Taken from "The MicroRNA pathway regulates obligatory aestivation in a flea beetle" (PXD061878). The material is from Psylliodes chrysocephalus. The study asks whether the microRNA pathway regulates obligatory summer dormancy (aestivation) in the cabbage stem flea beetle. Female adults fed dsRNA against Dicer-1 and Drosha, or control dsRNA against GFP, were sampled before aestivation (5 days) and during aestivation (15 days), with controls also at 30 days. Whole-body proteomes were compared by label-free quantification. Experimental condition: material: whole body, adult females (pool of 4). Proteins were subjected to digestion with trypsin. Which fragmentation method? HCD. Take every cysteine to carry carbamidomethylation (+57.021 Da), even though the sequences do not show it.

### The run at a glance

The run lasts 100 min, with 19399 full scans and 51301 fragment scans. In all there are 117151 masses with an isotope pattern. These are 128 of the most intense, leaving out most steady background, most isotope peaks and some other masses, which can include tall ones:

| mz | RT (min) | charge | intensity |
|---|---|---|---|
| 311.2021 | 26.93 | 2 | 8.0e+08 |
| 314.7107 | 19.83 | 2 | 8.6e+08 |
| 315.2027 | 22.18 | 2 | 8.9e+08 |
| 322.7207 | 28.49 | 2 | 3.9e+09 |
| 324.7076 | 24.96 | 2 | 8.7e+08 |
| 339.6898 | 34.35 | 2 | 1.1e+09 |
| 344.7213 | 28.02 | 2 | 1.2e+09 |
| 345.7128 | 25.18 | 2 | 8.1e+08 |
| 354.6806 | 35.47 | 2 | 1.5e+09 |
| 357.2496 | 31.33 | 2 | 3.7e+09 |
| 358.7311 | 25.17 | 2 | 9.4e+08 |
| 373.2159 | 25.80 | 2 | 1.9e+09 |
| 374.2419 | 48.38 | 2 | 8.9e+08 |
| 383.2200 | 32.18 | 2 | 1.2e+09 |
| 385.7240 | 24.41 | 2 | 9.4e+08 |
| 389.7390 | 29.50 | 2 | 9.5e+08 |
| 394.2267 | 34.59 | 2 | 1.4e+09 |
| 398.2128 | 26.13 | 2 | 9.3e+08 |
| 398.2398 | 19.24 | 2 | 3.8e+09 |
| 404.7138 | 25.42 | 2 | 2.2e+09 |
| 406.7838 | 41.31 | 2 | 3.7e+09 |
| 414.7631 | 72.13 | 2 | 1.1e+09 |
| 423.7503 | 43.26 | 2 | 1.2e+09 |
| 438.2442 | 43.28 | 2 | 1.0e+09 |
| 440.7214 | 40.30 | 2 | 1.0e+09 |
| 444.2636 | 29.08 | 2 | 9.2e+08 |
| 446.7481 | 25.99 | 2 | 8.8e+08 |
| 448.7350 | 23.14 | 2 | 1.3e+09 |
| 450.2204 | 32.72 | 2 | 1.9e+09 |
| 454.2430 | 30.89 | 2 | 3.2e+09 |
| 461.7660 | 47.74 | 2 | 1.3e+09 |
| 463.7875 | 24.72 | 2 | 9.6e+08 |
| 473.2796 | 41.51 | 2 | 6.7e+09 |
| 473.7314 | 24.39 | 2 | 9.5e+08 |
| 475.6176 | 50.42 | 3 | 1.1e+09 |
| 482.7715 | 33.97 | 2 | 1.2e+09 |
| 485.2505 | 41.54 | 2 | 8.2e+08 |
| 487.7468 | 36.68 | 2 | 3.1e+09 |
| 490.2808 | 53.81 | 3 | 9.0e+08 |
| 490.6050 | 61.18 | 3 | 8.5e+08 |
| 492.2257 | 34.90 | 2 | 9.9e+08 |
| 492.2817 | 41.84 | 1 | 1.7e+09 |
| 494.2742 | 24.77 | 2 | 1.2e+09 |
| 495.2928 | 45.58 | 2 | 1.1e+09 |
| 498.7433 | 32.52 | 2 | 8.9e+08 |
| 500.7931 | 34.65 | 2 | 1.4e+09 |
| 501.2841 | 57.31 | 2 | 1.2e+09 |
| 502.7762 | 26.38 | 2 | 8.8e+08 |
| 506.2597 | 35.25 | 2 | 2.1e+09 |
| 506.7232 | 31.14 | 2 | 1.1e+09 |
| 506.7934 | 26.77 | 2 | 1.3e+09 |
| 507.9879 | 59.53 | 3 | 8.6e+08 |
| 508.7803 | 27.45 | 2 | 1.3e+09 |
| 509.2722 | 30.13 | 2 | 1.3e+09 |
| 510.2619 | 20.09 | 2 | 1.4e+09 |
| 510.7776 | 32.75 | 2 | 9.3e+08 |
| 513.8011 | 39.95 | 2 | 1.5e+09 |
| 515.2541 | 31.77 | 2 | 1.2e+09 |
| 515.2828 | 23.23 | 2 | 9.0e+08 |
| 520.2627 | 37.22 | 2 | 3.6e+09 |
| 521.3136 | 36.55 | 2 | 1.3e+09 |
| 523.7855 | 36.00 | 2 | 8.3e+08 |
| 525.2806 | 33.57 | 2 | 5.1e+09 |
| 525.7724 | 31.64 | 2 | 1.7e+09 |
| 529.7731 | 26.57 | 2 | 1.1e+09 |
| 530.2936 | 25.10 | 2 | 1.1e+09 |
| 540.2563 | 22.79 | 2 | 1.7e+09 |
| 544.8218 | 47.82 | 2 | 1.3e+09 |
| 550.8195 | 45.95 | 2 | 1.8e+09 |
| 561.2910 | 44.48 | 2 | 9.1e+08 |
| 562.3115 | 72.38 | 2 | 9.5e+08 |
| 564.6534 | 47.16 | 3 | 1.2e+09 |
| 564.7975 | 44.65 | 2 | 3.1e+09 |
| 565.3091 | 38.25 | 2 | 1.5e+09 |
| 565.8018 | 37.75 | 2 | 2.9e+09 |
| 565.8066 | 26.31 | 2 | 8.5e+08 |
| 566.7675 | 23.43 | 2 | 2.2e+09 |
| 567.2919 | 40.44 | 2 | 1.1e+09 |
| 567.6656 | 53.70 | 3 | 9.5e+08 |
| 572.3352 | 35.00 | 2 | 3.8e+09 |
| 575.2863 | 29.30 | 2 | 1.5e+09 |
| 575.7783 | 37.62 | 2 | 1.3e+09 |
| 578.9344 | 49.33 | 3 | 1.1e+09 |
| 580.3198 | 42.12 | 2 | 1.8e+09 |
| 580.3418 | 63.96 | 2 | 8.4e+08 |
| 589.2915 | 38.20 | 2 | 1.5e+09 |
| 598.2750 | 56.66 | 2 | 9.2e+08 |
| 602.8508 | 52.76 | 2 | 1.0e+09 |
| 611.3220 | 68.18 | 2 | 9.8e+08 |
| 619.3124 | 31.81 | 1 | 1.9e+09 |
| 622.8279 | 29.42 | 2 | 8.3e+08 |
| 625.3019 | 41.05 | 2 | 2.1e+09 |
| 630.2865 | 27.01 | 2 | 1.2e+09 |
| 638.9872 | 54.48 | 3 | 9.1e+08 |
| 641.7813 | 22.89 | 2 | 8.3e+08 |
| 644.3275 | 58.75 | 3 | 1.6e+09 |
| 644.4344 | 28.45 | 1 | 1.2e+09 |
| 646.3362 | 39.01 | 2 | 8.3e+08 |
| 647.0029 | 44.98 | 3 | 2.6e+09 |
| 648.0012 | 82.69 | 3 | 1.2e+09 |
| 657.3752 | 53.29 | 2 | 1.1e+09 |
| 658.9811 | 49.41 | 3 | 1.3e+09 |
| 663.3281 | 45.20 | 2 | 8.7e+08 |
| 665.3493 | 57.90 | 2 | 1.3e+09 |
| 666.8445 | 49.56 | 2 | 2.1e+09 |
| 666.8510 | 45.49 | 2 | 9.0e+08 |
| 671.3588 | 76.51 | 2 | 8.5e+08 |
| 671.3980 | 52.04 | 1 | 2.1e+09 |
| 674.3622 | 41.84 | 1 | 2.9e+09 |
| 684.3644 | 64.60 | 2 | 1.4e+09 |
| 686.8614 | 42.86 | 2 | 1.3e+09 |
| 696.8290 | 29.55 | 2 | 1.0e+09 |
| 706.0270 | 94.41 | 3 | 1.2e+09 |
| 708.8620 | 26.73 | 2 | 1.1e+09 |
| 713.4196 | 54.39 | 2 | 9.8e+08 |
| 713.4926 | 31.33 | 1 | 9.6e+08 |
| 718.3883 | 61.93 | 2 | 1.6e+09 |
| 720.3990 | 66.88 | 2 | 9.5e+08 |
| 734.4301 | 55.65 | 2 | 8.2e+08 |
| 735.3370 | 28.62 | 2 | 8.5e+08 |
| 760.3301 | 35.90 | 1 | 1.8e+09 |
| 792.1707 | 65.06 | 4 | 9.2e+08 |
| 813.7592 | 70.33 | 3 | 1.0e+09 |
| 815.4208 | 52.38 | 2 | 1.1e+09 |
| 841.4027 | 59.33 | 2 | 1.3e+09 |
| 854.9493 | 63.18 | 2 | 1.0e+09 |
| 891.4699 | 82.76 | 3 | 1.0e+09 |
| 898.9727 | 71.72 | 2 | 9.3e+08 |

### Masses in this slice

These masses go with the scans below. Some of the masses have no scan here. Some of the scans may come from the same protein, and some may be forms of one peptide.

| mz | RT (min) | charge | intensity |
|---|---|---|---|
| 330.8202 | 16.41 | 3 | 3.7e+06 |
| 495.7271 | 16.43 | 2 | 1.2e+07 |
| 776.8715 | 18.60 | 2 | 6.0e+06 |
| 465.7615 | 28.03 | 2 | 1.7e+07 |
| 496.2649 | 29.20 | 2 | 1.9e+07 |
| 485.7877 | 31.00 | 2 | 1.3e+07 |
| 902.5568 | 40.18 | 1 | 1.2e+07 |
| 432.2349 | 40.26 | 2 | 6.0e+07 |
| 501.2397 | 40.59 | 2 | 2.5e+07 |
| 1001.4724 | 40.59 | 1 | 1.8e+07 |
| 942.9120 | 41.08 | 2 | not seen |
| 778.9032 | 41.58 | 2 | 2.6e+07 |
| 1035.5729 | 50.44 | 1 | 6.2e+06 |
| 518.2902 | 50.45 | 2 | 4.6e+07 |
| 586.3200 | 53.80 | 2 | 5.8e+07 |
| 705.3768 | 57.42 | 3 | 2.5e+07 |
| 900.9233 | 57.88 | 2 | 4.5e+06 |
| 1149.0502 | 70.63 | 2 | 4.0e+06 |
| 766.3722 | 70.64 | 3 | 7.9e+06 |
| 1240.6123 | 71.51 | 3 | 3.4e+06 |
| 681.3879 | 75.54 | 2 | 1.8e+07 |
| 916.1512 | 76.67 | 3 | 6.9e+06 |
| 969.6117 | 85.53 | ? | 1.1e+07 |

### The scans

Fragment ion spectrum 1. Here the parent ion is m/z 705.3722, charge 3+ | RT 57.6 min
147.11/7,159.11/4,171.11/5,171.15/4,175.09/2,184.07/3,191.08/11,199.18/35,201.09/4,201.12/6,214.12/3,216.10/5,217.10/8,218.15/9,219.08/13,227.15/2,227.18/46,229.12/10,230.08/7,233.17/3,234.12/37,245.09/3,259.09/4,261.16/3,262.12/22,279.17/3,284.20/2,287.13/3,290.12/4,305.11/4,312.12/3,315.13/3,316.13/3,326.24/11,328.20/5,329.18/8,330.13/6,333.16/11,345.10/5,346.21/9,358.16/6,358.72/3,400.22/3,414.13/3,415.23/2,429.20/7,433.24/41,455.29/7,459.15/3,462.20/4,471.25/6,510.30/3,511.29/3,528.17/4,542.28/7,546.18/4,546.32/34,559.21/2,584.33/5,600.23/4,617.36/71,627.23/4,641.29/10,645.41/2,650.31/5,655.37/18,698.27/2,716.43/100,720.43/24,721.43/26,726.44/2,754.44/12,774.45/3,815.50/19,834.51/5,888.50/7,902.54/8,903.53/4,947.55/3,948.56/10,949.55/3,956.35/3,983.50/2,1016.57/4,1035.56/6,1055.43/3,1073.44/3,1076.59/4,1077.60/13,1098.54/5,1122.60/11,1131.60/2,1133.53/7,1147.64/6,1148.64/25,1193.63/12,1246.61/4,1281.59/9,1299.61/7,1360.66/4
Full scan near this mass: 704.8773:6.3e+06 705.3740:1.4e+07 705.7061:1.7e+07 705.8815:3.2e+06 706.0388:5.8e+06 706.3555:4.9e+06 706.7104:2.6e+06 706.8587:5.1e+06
Match: LLVEEAVNDDNSVVALSQAK (0.99)
From: vesicle-fusing ATPase (PSYICH_LOCUS3074, A0A9P0G9Y4)
Ions assigned: y(1) at 147.11 | y(2) at 218.15 | y(3) at 346.21 | y(4) at 433.24 | y(5) at 546.32 | y(6) at 617.36 | y(7) at 716.43 | y(7)^2 at 358.72 | y(8) at 815.50 | y(9) at 902.54 | y(10) at 1016.57 | y(11) at 1131.60 | y(13) at 1360.66 | b(2) at 227.18 | b(3) at 326.24 | b(4) at 455.29 | b(5) at 584.33 | b(6) at 655.37 | b(7) at 754.44 | b(9) at 983.50 | b(10) at 1098.54 | b(12) at 1299.61 | y(2)-17 at 201.12 | y(3)-18 at 328.20 | y(3)-17 at 329.18 | y(4)-18 at 415.23 | b(12)-18 at 1281.59 | a(2) at 199.18 | a(7) at 726.44 | int AV at 171.11 | int EA at 201.09 | int VN at 214.12 | int SQ at 216.10 | int VE at 229.12 | int ND at 230.08 | int EE at 259.09 | int VAL at 284.20 | int SQA at 287.13 | int EEA-18 at 312.12 | int EEA at 330.13 | int NDD at 345.10 | int NSVV at 400.22 | int VEEA at 429.20 | int NDDN at 459.15 | int LVEE at 471.25

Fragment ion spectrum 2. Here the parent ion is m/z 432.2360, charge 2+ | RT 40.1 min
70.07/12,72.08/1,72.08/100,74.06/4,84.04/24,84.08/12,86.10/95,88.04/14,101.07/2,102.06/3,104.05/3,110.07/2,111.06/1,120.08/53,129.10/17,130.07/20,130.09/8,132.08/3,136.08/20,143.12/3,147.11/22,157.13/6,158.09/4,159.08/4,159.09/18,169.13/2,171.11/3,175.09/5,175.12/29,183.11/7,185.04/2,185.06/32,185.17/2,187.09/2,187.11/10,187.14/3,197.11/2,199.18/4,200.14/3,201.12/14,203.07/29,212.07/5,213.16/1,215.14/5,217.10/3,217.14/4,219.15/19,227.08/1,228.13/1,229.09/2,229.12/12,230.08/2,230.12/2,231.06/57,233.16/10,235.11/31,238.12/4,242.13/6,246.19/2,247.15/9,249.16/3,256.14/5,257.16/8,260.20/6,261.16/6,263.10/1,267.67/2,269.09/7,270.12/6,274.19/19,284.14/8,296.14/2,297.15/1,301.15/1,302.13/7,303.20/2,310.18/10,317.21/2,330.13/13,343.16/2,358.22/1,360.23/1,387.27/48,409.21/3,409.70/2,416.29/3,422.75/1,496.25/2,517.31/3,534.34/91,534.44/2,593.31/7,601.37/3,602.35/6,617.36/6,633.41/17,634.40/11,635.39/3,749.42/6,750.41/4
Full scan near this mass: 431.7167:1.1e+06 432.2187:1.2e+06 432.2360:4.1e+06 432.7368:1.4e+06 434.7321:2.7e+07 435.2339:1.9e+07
Match: DDVFIVR (0.98)
From: vesicle-fusing ATPase (PSYICH_LOCUS3074, A0A9P0G9Y4)
Ions assigned: y(1) at 175.12 | y(2) at 274.19 | y(3) at 387.27 | y(4) at 534.34 | y(4)^2 at 267.67 | y(5) at 633.41 | y(5)^2 at 317.21 | b(2) at 231.06 | b(3) at 330.13 | y(1)-17 at 158.09 | y(2)-17 at 257.16 | y(4)-17 at 517.31 | a(1) at 88.04 | a(2) at 203.07 | a(3) at 302.13 | int IV-28 at 185.17 | int IV at 213.16 | int VF-28 at 219.15 | int FI-28 at 233.16 | int VF at 247.15 | int FI at 261.16 | int VFI at 360.23 | V immonium at 72.08 | L/I immonium at 86.10 | F immonium at 120.08

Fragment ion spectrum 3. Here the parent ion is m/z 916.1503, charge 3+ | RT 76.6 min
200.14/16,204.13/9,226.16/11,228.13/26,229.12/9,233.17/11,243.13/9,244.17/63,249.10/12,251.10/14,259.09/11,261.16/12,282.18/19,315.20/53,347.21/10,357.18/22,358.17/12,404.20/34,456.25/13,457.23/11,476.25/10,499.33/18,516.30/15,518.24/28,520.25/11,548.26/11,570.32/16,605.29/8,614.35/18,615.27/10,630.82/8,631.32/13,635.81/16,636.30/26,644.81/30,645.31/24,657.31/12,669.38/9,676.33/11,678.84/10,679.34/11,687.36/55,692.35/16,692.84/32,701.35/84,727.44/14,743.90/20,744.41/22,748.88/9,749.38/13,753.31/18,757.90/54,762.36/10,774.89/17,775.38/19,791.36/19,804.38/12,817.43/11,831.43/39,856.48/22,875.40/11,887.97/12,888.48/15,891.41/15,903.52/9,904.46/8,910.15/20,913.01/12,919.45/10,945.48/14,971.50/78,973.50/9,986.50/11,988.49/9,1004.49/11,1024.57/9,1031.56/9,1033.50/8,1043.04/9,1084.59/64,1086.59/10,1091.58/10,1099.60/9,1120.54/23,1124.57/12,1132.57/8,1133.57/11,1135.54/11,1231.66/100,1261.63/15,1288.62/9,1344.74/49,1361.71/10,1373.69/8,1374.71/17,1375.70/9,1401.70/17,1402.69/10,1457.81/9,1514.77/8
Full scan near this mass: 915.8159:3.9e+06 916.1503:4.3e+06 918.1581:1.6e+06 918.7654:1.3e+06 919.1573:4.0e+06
Match: KAFEEADKNSPAIIFIDELDAIAPK with an M+1 precursor (0.99)
From: vesicle-fusing ATPase (PSYICH_LOCUS3074, A0A9P0G9Y4)
Ions assigned: y(2) at 244.17 | y(3) at 315.20 | y(5) at 499.33 | y(6) at 614.35 | y(7) at 727.44 | y(8) at 856.48 | y(9) at 971.50 | y(10) at 1084.59 | y(11) at 1231.66 | y(12) at 1344.74 | y(13) at 1457.81 | b(2) at 200.14 | b(3) at 347.21 | b(4) at 476.25 | b(5) at 605.29 | b(6) at 676.33 | b(7) at 791.36 | b(8) at 919.45 | b(9) at 1033.50 | b(10) at 1120.54 | b(12) at 1288.62 | b(12)^2 at 644.81 | b(13) at 1401.70 | b(13)^2 at 701.35 | b(14) at 1514.77 | b(14)^2 at 757.90 | b(15)^2 at 831.43 | b(16)^2 at 887.97 | b(17)^2 at 945.48 | y(2)-18 at 226.16 | b(12)-18^2 at 635.81 | b(12)-17^2 at 636.30 | b(13)-18^2 at 692.35 | b(13)-17^2 at 692.84 | b(14)-18^2 at 748.88 | b(14)-17^2 at 749.38 | prec-17^3 at 910.15 | int ID at 229.12 | int IF-28 at 233.17 | int EL at 243.13 | int EE at 259.09 | int IF at 261.16 | int PAI at 282.18 | b(16)^2 M+1 at 888.48

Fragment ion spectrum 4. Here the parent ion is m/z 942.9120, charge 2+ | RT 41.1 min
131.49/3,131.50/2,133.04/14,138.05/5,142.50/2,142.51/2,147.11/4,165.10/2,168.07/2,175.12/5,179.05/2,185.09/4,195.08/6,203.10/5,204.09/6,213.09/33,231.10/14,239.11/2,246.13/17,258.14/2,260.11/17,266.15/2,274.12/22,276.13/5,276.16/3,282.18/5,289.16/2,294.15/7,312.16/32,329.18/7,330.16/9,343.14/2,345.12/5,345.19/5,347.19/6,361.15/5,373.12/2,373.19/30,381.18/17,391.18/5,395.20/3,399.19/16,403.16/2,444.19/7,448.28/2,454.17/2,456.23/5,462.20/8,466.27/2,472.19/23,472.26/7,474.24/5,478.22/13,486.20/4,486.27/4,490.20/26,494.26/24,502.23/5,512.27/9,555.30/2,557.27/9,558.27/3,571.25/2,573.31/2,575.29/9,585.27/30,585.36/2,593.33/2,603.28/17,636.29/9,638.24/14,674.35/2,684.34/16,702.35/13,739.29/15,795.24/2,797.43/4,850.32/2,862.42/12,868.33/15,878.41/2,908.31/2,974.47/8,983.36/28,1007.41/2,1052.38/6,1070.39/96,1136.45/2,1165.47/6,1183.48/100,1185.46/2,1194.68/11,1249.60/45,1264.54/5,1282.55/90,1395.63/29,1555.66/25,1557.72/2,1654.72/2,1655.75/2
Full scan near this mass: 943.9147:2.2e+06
Match: ETVCIVLSDETCSDEK (0.99)
From: vesicle-fusing ATPase (PSYICH_LOCUS3074, A0A9P0G9Y4)
Ions assigned: y(1) at 147.11 | y(3) at 391.18 | y(4) at 478.22 | y(5) at 638.24 | y(6) at 739.29 | y(7) at 868.33 | y(8) at 983.36 | y(9) at 1070.39 | y(10) at 1183.48 | y(11) at 1282.55 | y(12) at 1395.63 | y(13) at 1555.66 | y(14) at 1654.72 | b(2) at 231.10 | b(3) at 330.16 | b(4) at 490.20 | b(5) at 603.28 | b(6) at 702.35 | y(2)-18 at 258.14 | y(7)-18 at 850.32 | y(9)-18 at 1052.38 | y(10)-18 at 1165.47 | y(11)-18 at 1264.54 | b(2)-18 at 213.09 | b(3)-18 at 312.16 | b(4)-18 at 472.19 | b(5)-18 at 585.27 | b(6)-18 at 684.34 | b(7)-18 at 797.43 | a(2) at 203.10 | a(4) at 462.20 | a(5) at 575.29 | int CI-28 at 246.13 | int VC at 260.11 | int CI at 274.12 | int TVC-18 at 343.14 | int TVC at 361.15 | int VCI at 373.19 | int VCIV at 472.26 | int TVCI at 474.24 | int CIVL at 486.27 | C(cam) immonium at 133.04

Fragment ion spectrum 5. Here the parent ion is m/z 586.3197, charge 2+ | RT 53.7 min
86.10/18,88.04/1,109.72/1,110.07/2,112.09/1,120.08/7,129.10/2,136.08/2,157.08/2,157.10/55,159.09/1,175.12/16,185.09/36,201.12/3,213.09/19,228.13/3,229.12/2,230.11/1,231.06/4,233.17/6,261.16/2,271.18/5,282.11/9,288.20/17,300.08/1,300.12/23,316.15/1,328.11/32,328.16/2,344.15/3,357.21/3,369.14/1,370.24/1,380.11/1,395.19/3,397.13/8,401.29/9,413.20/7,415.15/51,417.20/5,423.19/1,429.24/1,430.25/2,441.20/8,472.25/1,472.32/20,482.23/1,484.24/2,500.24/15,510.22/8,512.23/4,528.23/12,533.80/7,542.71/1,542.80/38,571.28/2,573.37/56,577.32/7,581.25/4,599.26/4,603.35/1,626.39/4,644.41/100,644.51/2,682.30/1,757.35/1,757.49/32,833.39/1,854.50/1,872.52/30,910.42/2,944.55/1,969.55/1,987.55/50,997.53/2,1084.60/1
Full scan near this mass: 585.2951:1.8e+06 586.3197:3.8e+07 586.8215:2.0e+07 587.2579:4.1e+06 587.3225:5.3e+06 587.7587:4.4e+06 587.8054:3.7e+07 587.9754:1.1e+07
Match: SPDDLATAILR (0.99)
From: vesicle-fusing ATPase (PSYICH_LOCUS3074, A0A9P0G9Y4)
Ions assigned: y(1) at 175.12 | y(2) at 288.20 | y(3) at 401.29 | y(4) at 472.32 | y(5) at 573.37 | y(6) at 644.41 | y(7) at 757.49 | y(8) at 872.52 | y(9) at 987.55 | y(10) at 1084.60 | y(10)^2 at 542.80 | b(2) at 185.09 | b(3) at 300.12 | b(4) at 415.15 | b(5) at 528.23 | b(6) at 599.26 | b(10) at 997.53 | y(2)-17 at 271.18 | y(6)-18 at 626.39 | y(7)-18^2 at 370.24 | y(8)-18 at 854.50 | y(10)-18^2 at 533.80 | b(3)-18 at 282.11 | b(4)-18 at 397.13 | b(5)-18 at 510.22 | b(6)-18 at 581.25 | b(7)-18 at 682.30 | a(2) at 157.10 | a(5) at 500.24 | a(6) at 571.28 | prec-18^2 at 577.32 | int DL-28 at 201.12 | int PD at 213.09 | int DL at 229.12 | int DD at 231.06 | int PDD at 328.11 | int DDL at 344.15 | int LATA at 357.21 | int PDDL at 441.20 | int PDDLA at 512.23 | L/I immonium at 86.10 | D immonium at 88.04 | R-17 immonium at 112.09

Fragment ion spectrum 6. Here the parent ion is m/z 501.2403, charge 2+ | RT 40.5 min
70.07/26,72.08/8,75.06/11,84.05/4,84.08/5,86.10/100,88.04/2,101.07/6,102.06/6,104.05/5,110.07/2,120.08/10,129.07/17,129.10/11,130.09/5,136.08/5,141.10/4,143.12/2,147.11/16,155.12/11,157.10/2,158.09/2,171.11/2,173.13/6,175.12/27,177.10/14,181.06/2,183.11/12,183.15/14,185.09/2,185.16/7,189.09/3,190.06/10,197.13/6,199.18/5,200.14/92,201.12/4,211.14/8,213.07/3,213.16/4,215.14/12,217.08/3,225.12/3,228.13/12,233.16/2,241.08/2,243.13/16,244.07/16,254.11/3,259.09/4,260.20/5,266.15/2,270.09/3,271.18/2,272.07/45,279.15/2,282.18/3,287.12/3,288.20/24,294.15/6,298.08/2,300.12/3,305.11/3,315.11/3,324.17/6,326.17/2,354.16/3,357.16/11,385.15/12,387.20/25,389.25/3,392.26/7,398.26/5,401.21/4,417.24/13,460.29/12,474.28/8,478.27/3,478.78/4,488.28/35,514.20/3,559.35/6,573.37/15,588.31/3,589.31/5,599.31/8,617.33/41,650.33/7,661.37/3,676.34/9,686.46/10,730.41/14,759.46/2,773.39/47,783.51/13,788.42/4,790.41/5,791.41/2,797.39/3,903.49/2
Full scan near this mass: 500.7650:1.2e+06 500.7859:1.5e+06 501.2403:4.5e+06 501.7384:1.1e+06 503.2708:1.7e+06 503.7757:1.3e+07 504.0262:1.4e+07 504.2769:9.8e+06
Match: [Gln->pyro-Glu]-QCIEAEIR (0.99)
From: vesicle-fusing ATPase (PSYICH_LOCUS3074, A0A9P0G9Y4)
Ions assigned: y(1) at 175.12 | y(2) at 288.20 | y(3) at 417.24 | y(4) at 488.28 | y(5) at 617.33 | y(6) at 730.41 | b(2) at 272.07 | b(3) at 385.15 | b(4) at 514.20 | y(1)-17 at 158.09 | y(2)-17 at 271.18 | y(5)-18 at 599.31 | a(1) at 84.05 | a(2) at 244.07 | a(3) at 357.16 | L/I immonium at 86.10 | Q immonium at 101.07 | E immonium at 102.06

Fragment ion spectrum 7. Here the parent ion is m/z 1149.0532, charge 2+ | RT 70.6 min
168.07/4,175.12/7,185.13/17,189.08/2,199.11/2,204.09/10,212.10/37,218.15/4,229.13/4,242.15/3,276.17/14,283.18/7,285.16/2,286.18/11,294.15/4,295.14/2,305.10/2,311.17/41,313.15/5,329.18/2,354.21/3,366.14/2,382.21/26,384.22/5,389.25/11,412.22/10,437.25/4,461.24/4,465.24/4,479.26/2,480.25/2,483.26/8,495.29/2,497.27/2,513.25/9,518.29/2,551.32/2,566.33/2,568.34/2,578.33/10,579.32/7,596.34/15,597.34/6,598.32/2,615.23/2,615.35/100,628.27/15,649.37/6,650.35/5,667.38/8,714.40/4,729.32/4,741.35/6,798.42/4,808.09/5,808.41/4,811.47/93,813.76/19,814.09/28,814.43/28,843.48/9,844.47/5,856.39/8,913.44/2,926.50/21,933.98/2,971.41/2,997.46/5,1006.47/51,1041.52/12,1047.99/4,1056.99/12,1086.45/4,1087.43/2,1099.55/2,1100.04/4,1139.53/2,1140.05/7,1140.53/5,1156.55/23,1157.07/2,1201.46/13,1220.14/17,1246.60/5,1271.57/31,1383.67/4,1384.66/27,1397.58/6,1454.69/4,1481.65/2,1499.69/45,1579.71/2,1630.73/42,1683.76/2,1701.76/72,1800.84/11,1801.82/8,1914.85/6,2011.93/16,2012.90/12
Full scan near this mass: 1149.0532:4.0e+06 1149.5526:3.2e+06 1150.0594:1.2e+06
Match: ALTPNVAMDLDDDDPVPEITR (0.99)
From: vesicle-fusing ATPase (PSYICH_LOCUS3074, A0A9P0G9Y4)
Ions assigned: y(1) at 175.12 | y(2) at 276.17 | y(3) at 389.25 | y(4) at 518.29 | y(5) at 615.35 | y(7) at 811.47 | y(8) at 926.50 | y(9) at 1041.52 | y(10) at 1156.55 | y(11) at 1271.57 | y(12) at 1384.66 | y(13) at 1499.69 | y(14) at 1630.73 | y(15) at 1701.76 | y(16) at 1800.84 | y(18) at 2011.93 | y(18)^2 at 1006.47 | y(19)^2 at 1056.99 | b(2) at 185.13 | b(3) at 286.18 | b(5) at 497.27 | b(6) at 596.34 | b(7) at 667.38 | b(8) at 798.42 | b(9) at 913.44 | y(5)-18 at 597.34 | y(5)-17 at 598.32 | y(10)-17 at 1139.53 | y(15)-18 at 1683.76 | y(18)-18^2 at 997.46 | y(19)-18^2 at 1047.99 | b(5)-18 at 479.26 | b(5)-17 at 480.25 | b(6)-18 at 578.33 | b(6)-17 at 579.32 | b(7)-18 at 649.37 | b(7)-17 at 650.35 | prec-18^2 at 1140.05 | prec-17^2 at 1140.53 | int TP at 199.11 | int PN at 212.10 | int NVA at 285.16 | int TPN-18 at 295.14 | int PNV at 311.17 | int TPN at 313.15 | int PNVA at 382.21 | int TPNV at 412.22 | int PNVAM at 513.25 | int PNVAMD at 628.27

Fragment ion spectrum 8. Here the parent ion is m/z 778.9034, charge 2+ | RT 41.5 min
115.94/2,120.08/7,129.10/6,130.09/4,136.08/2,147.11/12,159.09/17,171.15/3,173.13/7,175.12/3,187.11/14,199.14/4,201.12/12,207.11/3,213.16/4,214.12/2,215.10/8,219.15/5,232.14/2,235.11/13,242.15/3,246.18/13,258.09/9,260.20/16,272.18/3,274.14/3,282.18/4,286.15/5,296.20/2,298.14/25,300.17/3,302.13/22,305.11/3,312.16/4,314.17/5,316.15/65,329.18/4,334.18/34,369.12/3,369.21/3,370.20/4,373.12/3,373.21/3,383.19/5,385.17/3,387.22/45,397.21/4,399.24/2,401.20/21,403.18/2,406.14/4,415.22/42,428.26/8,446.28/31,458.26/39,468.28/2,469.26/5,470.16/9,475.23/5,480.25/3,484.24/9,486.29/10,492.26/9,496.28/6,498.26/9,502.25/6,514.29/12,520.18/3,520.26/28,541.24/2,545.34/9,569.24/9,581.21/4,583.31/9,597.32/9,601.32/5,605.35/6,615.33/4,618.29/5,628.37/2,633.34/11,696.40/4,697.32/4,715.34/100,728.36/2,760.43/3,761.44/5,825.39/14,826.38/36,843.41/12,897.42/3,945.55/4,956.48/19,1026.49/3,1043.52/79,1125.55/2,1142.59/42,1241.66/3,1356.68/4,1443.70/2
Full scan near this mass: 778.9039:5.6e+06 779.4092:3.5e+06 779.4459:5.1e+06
Match: LSDVVSIQPCPDVK (0.99)
From: vesicle-fusing ATPase (PSYICH_LOCUS3074, A0A9P0G9Y4)
Ions assigned: y(1) at 147.11 | y(2) at 246.18 | y(4) at 458.26 | y(5) at 618.29 | y(6) at 715.34 | y(7) at 843.41 | y(8) at 956.48 | y(9) at 1043.52 | y(10) at 1142.59 | y(11) at 1241.66 | y(12) at 1356.68 | b(2) at 201.12 | b(3) at 316.15 | b(4) at 415.22 | b(5) at 514.29 | b(6) at 601.32 | y(1)-18 at 129.10 | y(1)-17 at 130.09 | y(7)-18 at 825.39 | y(7)-17 at 826.38 | y(9)-17 at 1026.49 | y(10)-17 at 1125.55 | b(3)-18 at 298.14 | b(4)-18 at 397.21 | b(5)-18 at 496.28 | b(6)-18 at 583.31 | b(7)-18 at 696.40 | a(2) at 173.13 | a(4) at 387.22 | a(5) at 486.29 | int VV-28 at 171.15 | int VS at 187.11 | int VV at 199.14 | int DV at 215.10 | int IQ at 242.15 | int PC at 258.09 | int SDV at 302.13 | int PDV at 312.16 | int DVV at 314.17 | int SIQ at 329.18 | int CPD at 373.12 | int SDVV at 401.20 | int PCPDV at 569.24

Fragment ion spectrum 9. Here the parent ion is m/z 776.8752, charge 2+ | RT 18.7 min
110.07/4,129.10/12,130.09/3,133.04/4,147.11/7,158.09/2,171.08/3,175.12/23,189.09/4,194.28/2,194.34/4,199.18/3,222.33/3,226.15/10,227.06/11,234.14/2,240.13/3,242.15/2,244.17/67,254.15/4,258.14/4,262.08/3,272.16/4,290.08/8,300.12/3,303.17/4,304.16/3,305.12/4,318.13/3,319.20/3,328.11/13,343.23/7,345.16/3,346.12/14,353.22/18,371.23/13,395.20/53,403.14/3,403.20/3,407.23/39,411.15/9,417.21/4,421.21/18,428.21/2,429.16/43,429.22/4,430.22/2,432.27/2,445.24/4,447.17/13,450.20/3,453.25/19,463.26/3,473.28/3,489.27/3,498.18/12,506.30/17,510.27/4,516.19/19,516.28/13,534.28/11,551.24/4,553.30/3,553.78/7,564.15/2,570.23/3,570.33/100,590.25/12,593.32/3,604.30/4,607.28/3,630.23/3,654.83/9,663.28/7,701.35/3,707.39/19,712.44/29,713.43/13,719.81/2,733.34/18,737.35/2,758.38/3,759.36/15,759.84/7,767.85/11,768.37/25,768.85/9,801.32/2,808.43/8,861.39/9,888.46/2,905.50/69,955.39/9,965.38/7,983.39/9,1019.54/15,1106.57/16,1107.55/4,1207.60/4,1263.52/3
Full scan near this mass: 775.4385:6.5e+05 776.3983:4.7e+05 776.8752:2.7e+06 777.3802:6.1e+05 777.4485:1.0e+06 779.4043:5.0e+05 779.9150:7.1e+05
Match: [Acetyl]-SDTTSNPTHPGLQR (0.99)
From: Uncharacterized protein (PSYICH_LOCUS5822, A0A9P0CK48)
Ions assigned: y(1) at 175.12 | y(2) at 303.17 | y(4) at 473.28 | y(5) at 570.33 | y(6) at 707.39 | y(7) at 808.43 | y(8) at 905.50 | y(8)^2 at 453.25 | y(9) at 1019.54 | y(9)^2 at 510.27 | y(10) at 1106.57 | y(10)^2 at 553.78 | y(11) at 1207.60 | y(11)^2 at 604.30 | y(12)^2 at 654.83 | b(3) at 346.12 | b(4) at 447.17 | b(9) at 983.39 | y(1)-17 at 158.09 | y(5)-17 at 553.30 | y(8)-17 at 888.46 | b(2)-18 at 227.06 | b(3)-18 at 328.11 | b(4)-18 at 429.16 | b(5)-18 at 516.19 | b(6)-18 at 630.23 | b(9)-18 at 965.38 | a(3) at 318.13 | prec-18^2 at 767.85 | prec-17^2 at 768.37 | int TS-18 at 171.08 | int TS at 189.09 | H immonium at 110.07

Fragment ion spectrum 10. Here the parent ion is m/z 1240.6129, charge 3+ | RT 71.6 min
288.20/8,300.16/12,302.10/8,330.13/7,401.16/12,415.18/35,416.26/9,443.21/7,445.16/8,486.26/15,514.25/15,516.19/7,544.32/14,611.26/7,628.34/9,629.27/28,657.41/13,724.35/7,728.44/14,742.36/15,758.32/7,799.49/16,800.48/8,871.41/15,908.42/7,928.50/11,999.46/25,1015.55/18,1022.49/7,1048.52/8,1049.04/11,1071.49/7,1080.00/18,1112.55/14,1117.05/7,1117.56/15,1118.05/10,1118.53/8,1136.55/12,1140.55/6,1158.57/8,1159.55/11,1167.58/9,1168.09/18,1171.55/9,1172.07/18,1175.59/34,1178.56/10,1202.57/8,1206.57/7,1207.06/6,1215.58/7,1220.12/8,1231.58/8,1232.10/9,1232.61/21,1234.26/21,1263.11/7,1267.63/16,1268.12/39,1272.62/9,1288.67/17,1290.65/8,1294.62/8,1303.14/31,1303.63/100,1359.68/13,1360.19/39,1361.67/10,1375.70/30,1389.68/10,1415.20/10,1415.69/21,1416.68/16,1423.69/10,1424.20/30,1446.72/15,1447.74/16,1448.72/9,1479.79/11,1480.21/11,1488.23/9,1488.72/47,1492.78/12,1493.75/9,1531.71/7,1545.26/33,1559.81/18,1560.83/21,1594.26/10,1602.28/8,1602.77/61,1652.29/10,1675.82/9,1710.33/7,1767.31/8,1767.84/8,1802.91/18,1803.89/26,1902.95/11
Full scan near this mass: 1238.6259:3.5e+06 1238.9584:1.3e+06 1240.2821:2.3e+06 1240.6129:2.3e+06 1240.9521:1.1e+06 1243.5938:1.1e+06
Match: LADDVDLEQIAAETHGHVGADLASLCSEAALQQIR with an M+3 precursor (0.65); or LADDVDLEQ[Deamidated]IAAETHGHVGADLASLCSEAALQQIR with an M+2 precursor (0.30)
Deamidation and a 13C precursor both add about 1 Da.
From: vesicle-fusing ATPase (PSYICH_LOCUS3074, A0A9P0G9Y4)
Ions assigned (top candidate): y(2) at 288.20 | y(3) at 416.26 | y(4) at 544.32 | y(5) at 657.41 | y(6) at 728.44 | y(7) at 799.49 | y(9) at 1015.55 | y(10) at 1175.59 | y(11) at 1288.67 | y(12) at 1375.70 | y(13) at 1446.72 | y(14) at 1559.81 | y(17) at 1802.91 | y(20)^2 at 1048.52 | y(21)^2 at 1117.05 | y(22)^2 at 1167.58 | y(23)^2 at 1232.10 | y(24)^2 at 1267.63 | y(25)^2 at 1303.14 | y(26)^2 at 1359.68 | y(27)^2 at 1423.69 | y(28)^2 at 1488.23 | y(30)^2 at 1602.28 | b(3) at 300.16 | b(4) at 415.18 | b(5) at 514.25 | b(6) at 629.27 | b(7) at 742.36 | b(8) at 871.41 | b(9) at 999.46 | b(10) at 1112.55 | b(17)^2 at 908.42 | b(23)^2 at 1171.55 | y(10)-17 at 1158.57 | y(25)-17^2 at 1294.62 | y(27)-17^2 at 1415.20 | b(6)-18 at 611.26 | b(7)-18 at 724.35 | b(24)-17^2 at 1206.57 | b(25)-17^2 at 1263.11 | int ADD at 302.10 | int DDV at 330.13 | int ADDV at 401.16 | int DVDL at 443.21 | int DDVD at 445.16 | y(23)^2 M+1 at 1232.61 | y(26)^2 M+1 at 1360.19 | y(27)-17^2 M+1 at 1415.69 | y(27)^2 M+1 at 1424.20 | y(13) M+1 at 1447.74 | y(28)^2 M+1 at 1488.72 | y(14) M+1 at 1560.83 | y(30)^2 M+1 at 1602.77

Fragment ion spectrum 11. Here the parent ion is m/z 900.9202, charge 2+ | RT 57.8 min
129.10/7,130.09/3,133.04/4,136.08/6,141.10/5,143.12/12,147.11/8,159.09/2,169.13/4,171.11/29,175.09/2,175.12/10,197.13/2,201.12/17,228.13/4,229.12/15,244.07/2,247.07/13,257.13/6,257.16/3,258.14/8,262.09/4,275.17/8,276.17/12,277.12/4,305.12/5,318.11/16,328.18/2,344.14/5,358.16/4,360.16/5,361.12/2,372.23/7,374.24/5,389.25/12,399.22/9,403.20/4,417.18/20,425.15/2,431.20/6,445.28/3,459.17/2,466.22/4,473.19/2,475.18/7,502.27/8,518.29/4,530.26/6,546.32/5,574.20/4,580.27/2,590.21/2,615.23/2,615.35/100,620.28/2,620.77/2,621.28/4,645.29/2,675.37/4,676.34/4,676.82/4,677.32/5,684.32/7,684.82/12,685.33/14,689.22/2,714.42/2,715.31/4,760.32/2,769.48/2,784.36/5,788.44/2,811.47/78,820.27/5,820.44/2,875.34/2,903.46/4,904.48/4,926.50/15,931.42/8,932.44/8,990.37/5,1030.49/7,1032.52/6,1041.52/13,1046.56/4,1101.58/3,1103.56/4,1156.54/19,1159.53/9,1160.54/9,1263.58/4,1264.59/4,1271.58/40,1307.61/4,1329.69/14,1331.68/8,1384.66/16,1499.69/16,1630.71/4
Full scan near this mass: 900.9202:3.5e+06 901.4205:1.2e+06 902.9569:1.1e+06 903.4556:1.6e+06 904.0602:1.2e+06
Against scan 7, the neutral mass is about 496.27 Da lighter. Shared peaks include that scan's y(7), y(8), y(9), y(10), y(11), y(12), y(13) and y(14). Shifted by that mass: that scan's b(7) to 171.11 (b(2) here), b(9) to 417.18 (b(4) here).
Match: VAMDLDDDDPVPEITR (0.99)
From: vesicle-fusing ATPase (PSYICH_LOCUS3074, A0A9P0G9Y4)
Ions assigned: y(1) at 175.12 | y(2) at 276.17 | y(3) at 389.25 | y(4) at 518.29 | y(5) at 615.35 | y(6) at 714.42 | y(7) at 811.47 | y(8) at 926.50 | y(9) at 1041.52 | y(10) at 1156.54 | y(11) at 1271.58 | y(12) at 1384.66 | y(13) at 1499.69 | y(14) at 1630.71 | b(2) at 171.11 | b(4) at 417.18 | b(5) at 530.26 | b(6) at 645.29 | b(7) at 760.32 | b(8) at 875.34 | b(9) at 990.37 | y(3)-17 at 372.23 | y(12)-17^2 at 684.32 | a(2) at 143.12 | a(5) at 502.27 | int PV-28 at 169.13 | int PV at 197.13 | int DL-28 at 201.12 | int DL at 229.12 | int MD at 247.07 | int AMD at 318.11 | int DLD at 344.14 | int MDL at 360.16 | int AMDL at 431.20 | int DLDD at 459.17 | int MDLD at 475.18

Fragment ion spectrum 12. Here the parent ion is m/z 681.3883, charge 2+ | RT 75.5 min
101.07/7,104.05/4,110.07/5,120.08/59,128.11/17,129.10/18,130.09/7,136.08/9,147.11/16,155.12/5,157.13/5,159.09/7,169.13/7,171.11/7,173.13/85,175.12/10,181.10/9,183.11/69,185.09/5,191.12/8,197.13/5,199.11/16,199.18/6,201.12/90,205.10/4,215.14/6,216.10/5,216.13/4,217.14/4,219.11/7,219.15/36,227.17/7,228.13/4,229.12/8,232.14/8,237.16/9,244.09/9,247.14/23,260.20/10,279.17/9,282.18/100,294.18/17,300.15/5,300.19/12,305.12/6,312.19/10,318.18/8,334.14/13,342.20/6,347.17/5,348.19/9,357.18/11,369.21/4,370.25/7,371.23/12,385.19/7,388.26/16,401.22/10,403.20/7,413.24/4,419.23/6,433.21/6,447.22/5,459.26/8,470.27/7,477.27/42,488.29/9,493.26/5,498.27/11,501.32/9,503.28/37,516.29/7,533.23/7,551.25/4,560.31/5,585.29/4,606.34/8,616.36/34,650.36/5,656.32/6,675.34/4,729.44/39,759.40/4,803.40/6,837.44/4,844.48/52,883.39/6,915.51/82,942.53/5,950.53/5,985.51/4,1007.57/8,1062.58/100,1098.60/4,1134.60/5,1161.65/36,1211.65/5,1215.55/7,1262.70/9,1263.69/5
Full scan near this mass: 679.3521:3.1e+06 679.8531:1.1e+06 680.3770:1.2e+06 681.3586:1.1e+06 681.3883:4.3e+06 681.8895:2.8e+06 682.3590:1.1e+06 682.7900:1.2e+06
Match: VTVFADLLDQIK (0.99)
From: Uncharacterized protein (PSYICH_LOCUS438, A0A9P0CI15)
Ions assigned: y(1) at 147.11 | y(2) at 260.20 | y(3) at 388.26 | y(4) at 503.28 | y(7) at 844.48 | y(8) at 915.51 | y(9) at 1062.58 | y(10) at 1161.65 | y(11) at 1262.70 | b(2) at 201.12 | b(3) at 300.19 | y(1)-18 at 129.10 | y(1)-17 at 130.09 | y(3)-18 at 370.25 | y(3)-17 at 371.23 | b(2)-18 at 183.11 | b(3)-18 at 282.18 | a(2) at 173.13 | int FA-28 at 191.12 | int LL-28 at 199.18 | int DQ-28 at 216.10 | int FA at 219.11 | int VF-28 at 219.15 | int LL at 227.17 | int DL at 229.12 | int DQ at 244.09 | int VF at 247.14 | int ADL at 300.15 | int VFA at 318.18 | int FAD at 334.14 | int DLL at 342.20 | int TVF at 348.19 | int LDQ at 357.18 | int ADLL at 413.24 | int TVFA at 419.23 | int VFAD at 433.21 | int FADL at 447.22 | Q immonium at 101.07 | F immonium at 120.08

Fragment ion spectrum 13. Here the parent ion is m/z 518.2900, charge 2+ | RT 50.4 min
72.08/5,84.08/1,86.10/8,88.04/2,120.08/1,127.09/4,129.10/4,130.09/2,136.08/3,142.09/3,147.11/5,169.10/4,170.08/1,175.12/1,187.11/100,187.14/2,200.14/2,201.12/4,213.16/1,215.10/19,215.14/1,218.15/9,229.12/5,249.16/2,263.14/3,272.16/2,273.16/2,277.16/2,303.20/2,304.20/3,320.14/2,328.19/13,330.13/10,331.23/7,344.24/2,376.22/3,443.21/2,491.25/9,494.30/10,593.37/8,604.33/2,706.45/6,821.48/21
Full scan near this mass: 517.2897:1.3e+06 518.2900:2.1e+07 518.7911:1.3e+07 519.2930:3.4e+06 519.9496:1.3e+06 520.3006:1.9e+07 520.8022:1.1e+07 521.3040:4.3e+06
Match: DVDLVYIAK (0.99)
From: vesicle-fusing ATPase (PSYICH_LOCUS3074, A0A9P0G9Y4)
Ions assigned: y(1) at 147.11 | y(2) at 218.15 | y(3) at 331.23 | y(4) at 494.30 | y(5) at 593.37 | y(6) at 706.45 | y(7) at 821.48 | b(2) at 215.10 | b(3) at 330.13 | b(4) at 443.21 | y(1)-18 at 129.10 | y(1)-17 at 130.09 | y(2)-18 at 200.14 | y(2)-17 at 201.12 | a(1) at 88.04 | a(2) at 187.11 | int LV at 213.16 | int DL at 229.12 | int YI-28 at 249.16 | int VY at 263.14 | int YI at 277.16 | int VDL at 328.19 | int LVY at 376.22 | int DLVY at 491.25 | V immonium at 72.08 | K-17 immonium at 84.08 | L/I immonium at 86.10 | Y immonium at 136.08

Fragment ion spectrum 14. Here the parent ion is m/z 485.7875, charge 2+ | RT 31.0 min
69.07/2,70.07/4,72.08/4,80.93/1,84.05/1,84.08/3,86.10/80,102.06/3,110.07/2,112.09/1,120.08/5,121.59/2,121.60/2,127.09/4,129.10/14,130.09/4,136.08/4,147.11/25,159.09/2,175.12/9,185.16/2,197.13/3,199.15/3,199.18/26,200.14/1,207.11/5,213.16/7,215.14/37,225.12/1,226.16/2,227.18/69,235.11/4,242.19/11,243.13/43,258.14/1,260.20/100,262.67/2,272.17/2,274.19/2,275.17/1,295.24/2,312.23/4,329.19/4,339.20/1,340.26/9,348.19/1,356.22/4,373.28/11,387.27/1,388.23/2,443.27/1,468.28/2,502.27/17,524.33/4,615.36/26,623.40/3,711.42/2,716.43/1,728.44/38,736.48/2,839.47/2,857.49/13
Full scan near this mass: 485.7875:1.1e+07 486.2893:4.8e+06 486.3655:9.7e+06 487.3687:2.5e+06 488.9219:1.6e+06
Match: IEILNNVR (0.99)
From: Uncharacterized protein (PSYICH_LOCUS438, A0A9P0CI15)
Ions assigned: y(1) at 175.12 | y(2) at 274.19 | y(3) at 388.23 | y(4) at 502.27 | y(5) at 615.36 | y(6) at 728.44 | y(7) at 857.49 | b(2) at 243.13 | b(3) at 356.22 | y(6)-17 at 711.42 | y(7)-18 at 839.47 | b(2)-18 at 225.12 | a(2) at 215.14 | int IL-28 at 199.18 | int IL at 227.18 | V immonium at 72.08 | E-18 immonium at 84.05 | L/I immonium at 86.10 | E immonium at 102.06 | R-17 immonium at 112.09

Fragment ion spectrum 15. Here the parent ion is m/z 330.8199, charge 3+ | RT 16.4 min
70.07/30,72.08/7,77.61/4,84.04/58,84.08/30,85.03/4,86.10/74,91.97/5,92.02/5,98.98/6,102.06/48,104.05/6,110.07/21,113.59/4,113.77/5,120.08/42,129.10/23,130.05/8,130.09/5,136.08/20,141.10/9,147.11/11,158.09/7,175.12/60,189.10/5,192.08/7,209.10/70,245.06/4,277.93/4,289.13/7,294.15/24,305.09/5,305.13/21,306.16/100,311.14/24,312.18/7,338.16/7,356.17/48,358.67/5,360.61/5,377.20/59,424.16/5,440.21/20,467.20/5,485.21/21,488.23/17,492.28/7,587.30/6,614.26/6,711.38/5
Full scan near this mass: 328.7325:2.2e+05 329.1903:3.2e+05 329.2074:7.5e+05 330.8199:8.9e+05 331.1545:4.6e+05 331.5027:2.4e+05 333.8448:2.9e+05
Match: AHFEEAMR (0.99)
From: vesicle-fusing ATPase (PSYICH_LOCUS3074, A0A9P0G9Y4)
Ions assigned: y(1) at 175.12 | y(2) at 306.16 | y(3) at 377.20 | y(3)^2 at 189.10 | b(2) at 209.10 | b(3) at 356.17 | b(4) at 485.21 | b(5) at 614.26 | y(1)-17 at 158.09 | y(2)-17 at 289.13 | y(4)-18 at 488.23 | b(3)-18 at 338.16 | E-18 immonium at 84.04 | E immonium at 102.06 | M immonium at 104.05 | H immonium at 110.07 | F immonium at 120.08

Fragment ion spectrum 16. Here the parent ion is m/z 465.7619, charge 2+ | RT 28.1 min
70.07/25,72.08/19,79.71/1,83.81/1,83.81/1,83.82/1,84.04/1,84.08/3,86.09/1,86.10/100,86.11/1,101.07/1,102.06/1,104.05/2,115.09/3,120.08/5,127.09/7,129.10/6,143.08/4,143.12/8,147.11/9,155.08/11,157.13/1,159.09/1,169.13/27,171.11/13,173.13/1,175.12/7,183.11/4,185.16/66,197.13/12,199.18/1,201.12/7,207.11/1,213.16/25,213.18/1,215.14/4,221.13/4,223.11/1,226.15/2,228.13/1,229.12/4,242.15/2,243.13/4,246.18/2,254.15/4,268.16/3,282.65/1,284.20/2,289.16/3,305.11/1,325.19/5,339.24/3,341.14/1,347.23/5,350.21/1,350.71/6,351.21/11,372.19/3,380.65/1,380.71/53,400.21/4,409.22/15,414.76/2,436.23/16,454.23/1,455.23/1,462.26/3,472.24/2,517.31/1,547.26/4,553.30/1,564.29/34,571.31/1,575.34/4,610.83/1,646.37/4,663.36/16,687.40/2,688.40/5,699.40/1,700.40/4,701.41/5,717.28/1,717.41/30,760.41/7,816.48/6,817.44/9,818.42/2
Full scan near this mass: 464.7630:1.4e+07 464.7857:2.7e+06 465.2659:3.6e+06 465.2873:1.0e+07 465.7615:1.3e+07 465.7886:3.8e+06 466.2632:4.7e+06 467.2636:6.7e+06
Match: LGPVQFNR (0.99)
From: Uncharacterized protein (PSYICH_LOCUS5822, A0A9P0CK48)
Ions assigned: y(1) at 175.12 | y(2) at 289.16 | y(3) at 436.23 | y(4) at 564.29 | y(4)^2 at 282.65 | y(5) at 663.36 | y(6) at 760.41 | y(6)^2 at 380.71 | y(7) at 817.44 | y(7)^2 at 409.22 | b(2) at 171.11 | b(3) at 268.16 | y(4)-17 at 547.26 | y(6)-17^2 at 372.19 | a(2) at 143.12 | int GP-28 at 127.09 | int GP at 155.08 | int PV-28 at 169.13 | int PV at 197.13 | int VQ at 228.13 | int GPV at 254.15 | int PVQ at 325.19 | P immonium at 70.07 | V immonium at 72.08 | Q-17 immonium at 84.04 | L/I immonium at 86.10 | Q immonium at 101.07 | F immonium at 120.08
Apparently also in the isolation window: IVAALDTVK [z=2] - y(1) at 147.11 | b(2) at 213.16 | y(2) at 246.18 | b(3) at 284.20 | y(3) at 347.23 | y(4) at 462.26 | y(5) at 575.34 | y(7) at 717.41 | y(8) at 816.48

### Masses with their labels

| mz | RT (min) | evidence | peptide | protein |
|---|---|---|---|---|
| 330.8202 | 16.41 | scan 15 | AHFEEAMR | vesicle-fusing ATPase (A0A9P0G9Y4) |
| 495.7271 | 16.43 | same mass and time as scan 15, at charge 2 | AHFEEAMR | vesicle-fusing ATPase (A0A9P0G9Y4) |
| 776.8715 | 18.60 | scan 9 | [Acetyl]-SDTTSNPTHPGLQR | Uncharacterized protein (A0A9P0CK48) |
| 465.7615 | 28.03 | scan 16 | LGPVQFNR | Uncharacterized protein (A0A9P0CK48) |
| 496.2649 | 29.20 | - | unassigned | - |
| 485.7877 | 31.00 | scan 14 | IEILNNVR | Uncharacterized protein (A0A9P0CI15) |
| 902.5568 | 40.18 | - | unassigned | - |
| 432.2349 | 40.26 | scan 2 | DDVFIVR | vesicle-fusing ATPase (A0A9P0G9Y4) |
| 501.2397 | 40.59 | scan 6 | [Gln->pyro-Glu]-QCIEAEIR | vesicle-fusing ATPase (A0A9P0G9Y4) |
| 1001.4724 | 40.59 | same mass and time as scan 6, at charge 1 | [Gln->pyro-Glu]-QCIEAEIR | vesicle-fusing ATPase (A0A9P0G9Y4) |
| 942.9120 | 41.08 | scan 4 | ETVCIVLSDETCSDEK | vesicle-fusing ATPase (A0A9P0G9Y4) |
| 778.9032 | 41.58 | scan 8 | LSDVVSIQPCPDVK | vesicle-fusing ATPase (A0A9P0G9Y4) |
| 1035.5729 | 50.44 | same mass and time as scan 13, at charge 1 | DVDLVYIAK | vesicle-fusing ATPase (A0A9P0G9Y4) |
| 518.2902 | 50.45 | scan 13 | DVDLVYIAK | vesicle-fusing ATPase (A0A9P0G9Y4) |
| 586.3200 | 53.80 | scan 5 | SPDDLATAILR | vesicle-fusing ATPase (A0A9P0G9Y4) |
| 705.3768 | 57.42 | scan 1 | LLVEEAVNDDNSVVALSQAK | vesicle-fusing ATPase (A0A9P0G9Y4) |
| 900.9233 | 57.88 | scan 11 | VAMDLDDDDPVPEITR | vesicle-fusing ATPase (A0A9P0G9Y4) |
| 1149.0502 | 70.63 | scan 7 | ALTPNVAMDLDDDDPVPEITR | vesicle-fusing ATPase (A0A9P0G9Y4) |
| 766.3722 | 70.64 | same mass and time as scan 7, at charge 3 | ALTPNVAMDLDDDDPVPEITR | vesicle-fusing ATPase (A0A9P0G9Y4) |
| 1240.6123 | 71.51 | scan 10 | LADDVDLEQIAAETHGHVGADLASLCSEAALQQIR with an M+3 precursor (uncertain) | vesicle-fusing ATPase (A0A9P0G9Y4) |
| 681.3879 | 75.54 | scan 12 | VTVFADLLDQIK | Uncharacterized protein (A0A9P0CI15) |
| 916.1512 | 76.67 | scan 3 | KAFEEADKNSPAIIFIDELDAIAPK with an M+1 precursor | vesicle-fusing ATPase (A0A9P0G9Y4) |
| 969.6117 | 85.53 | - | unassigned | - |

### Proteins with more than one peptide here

- Scans 1, 2, 3, 4, 5, 6, 7, 8, 10, 11, 13 and 15: 12 peptides of vesicle-fusing ATPase (PSYICH_LOCUS3074, A0A9P0G9Y4). These scans cover residues 6-16, 24-43, 64-79, 94-107, 147-153, 286-310, 388-422, 667-675, 699-706 and 712-740 of its 803 residues.
- Scans 9 and 16: 2 peptides of Uncharacterized protein (PSYICH_LOCUS5822, A0A9P0CK48). These scans cover residues 2-15 and 80-87 of its 262 residues.
- Scans 12 and 14: 2 peptides of Uncharacterized protein (PSYICH_LOCUS438, A0A9P0CI15). These scans cover residues 202-209 and 247-258 of its 441 residues.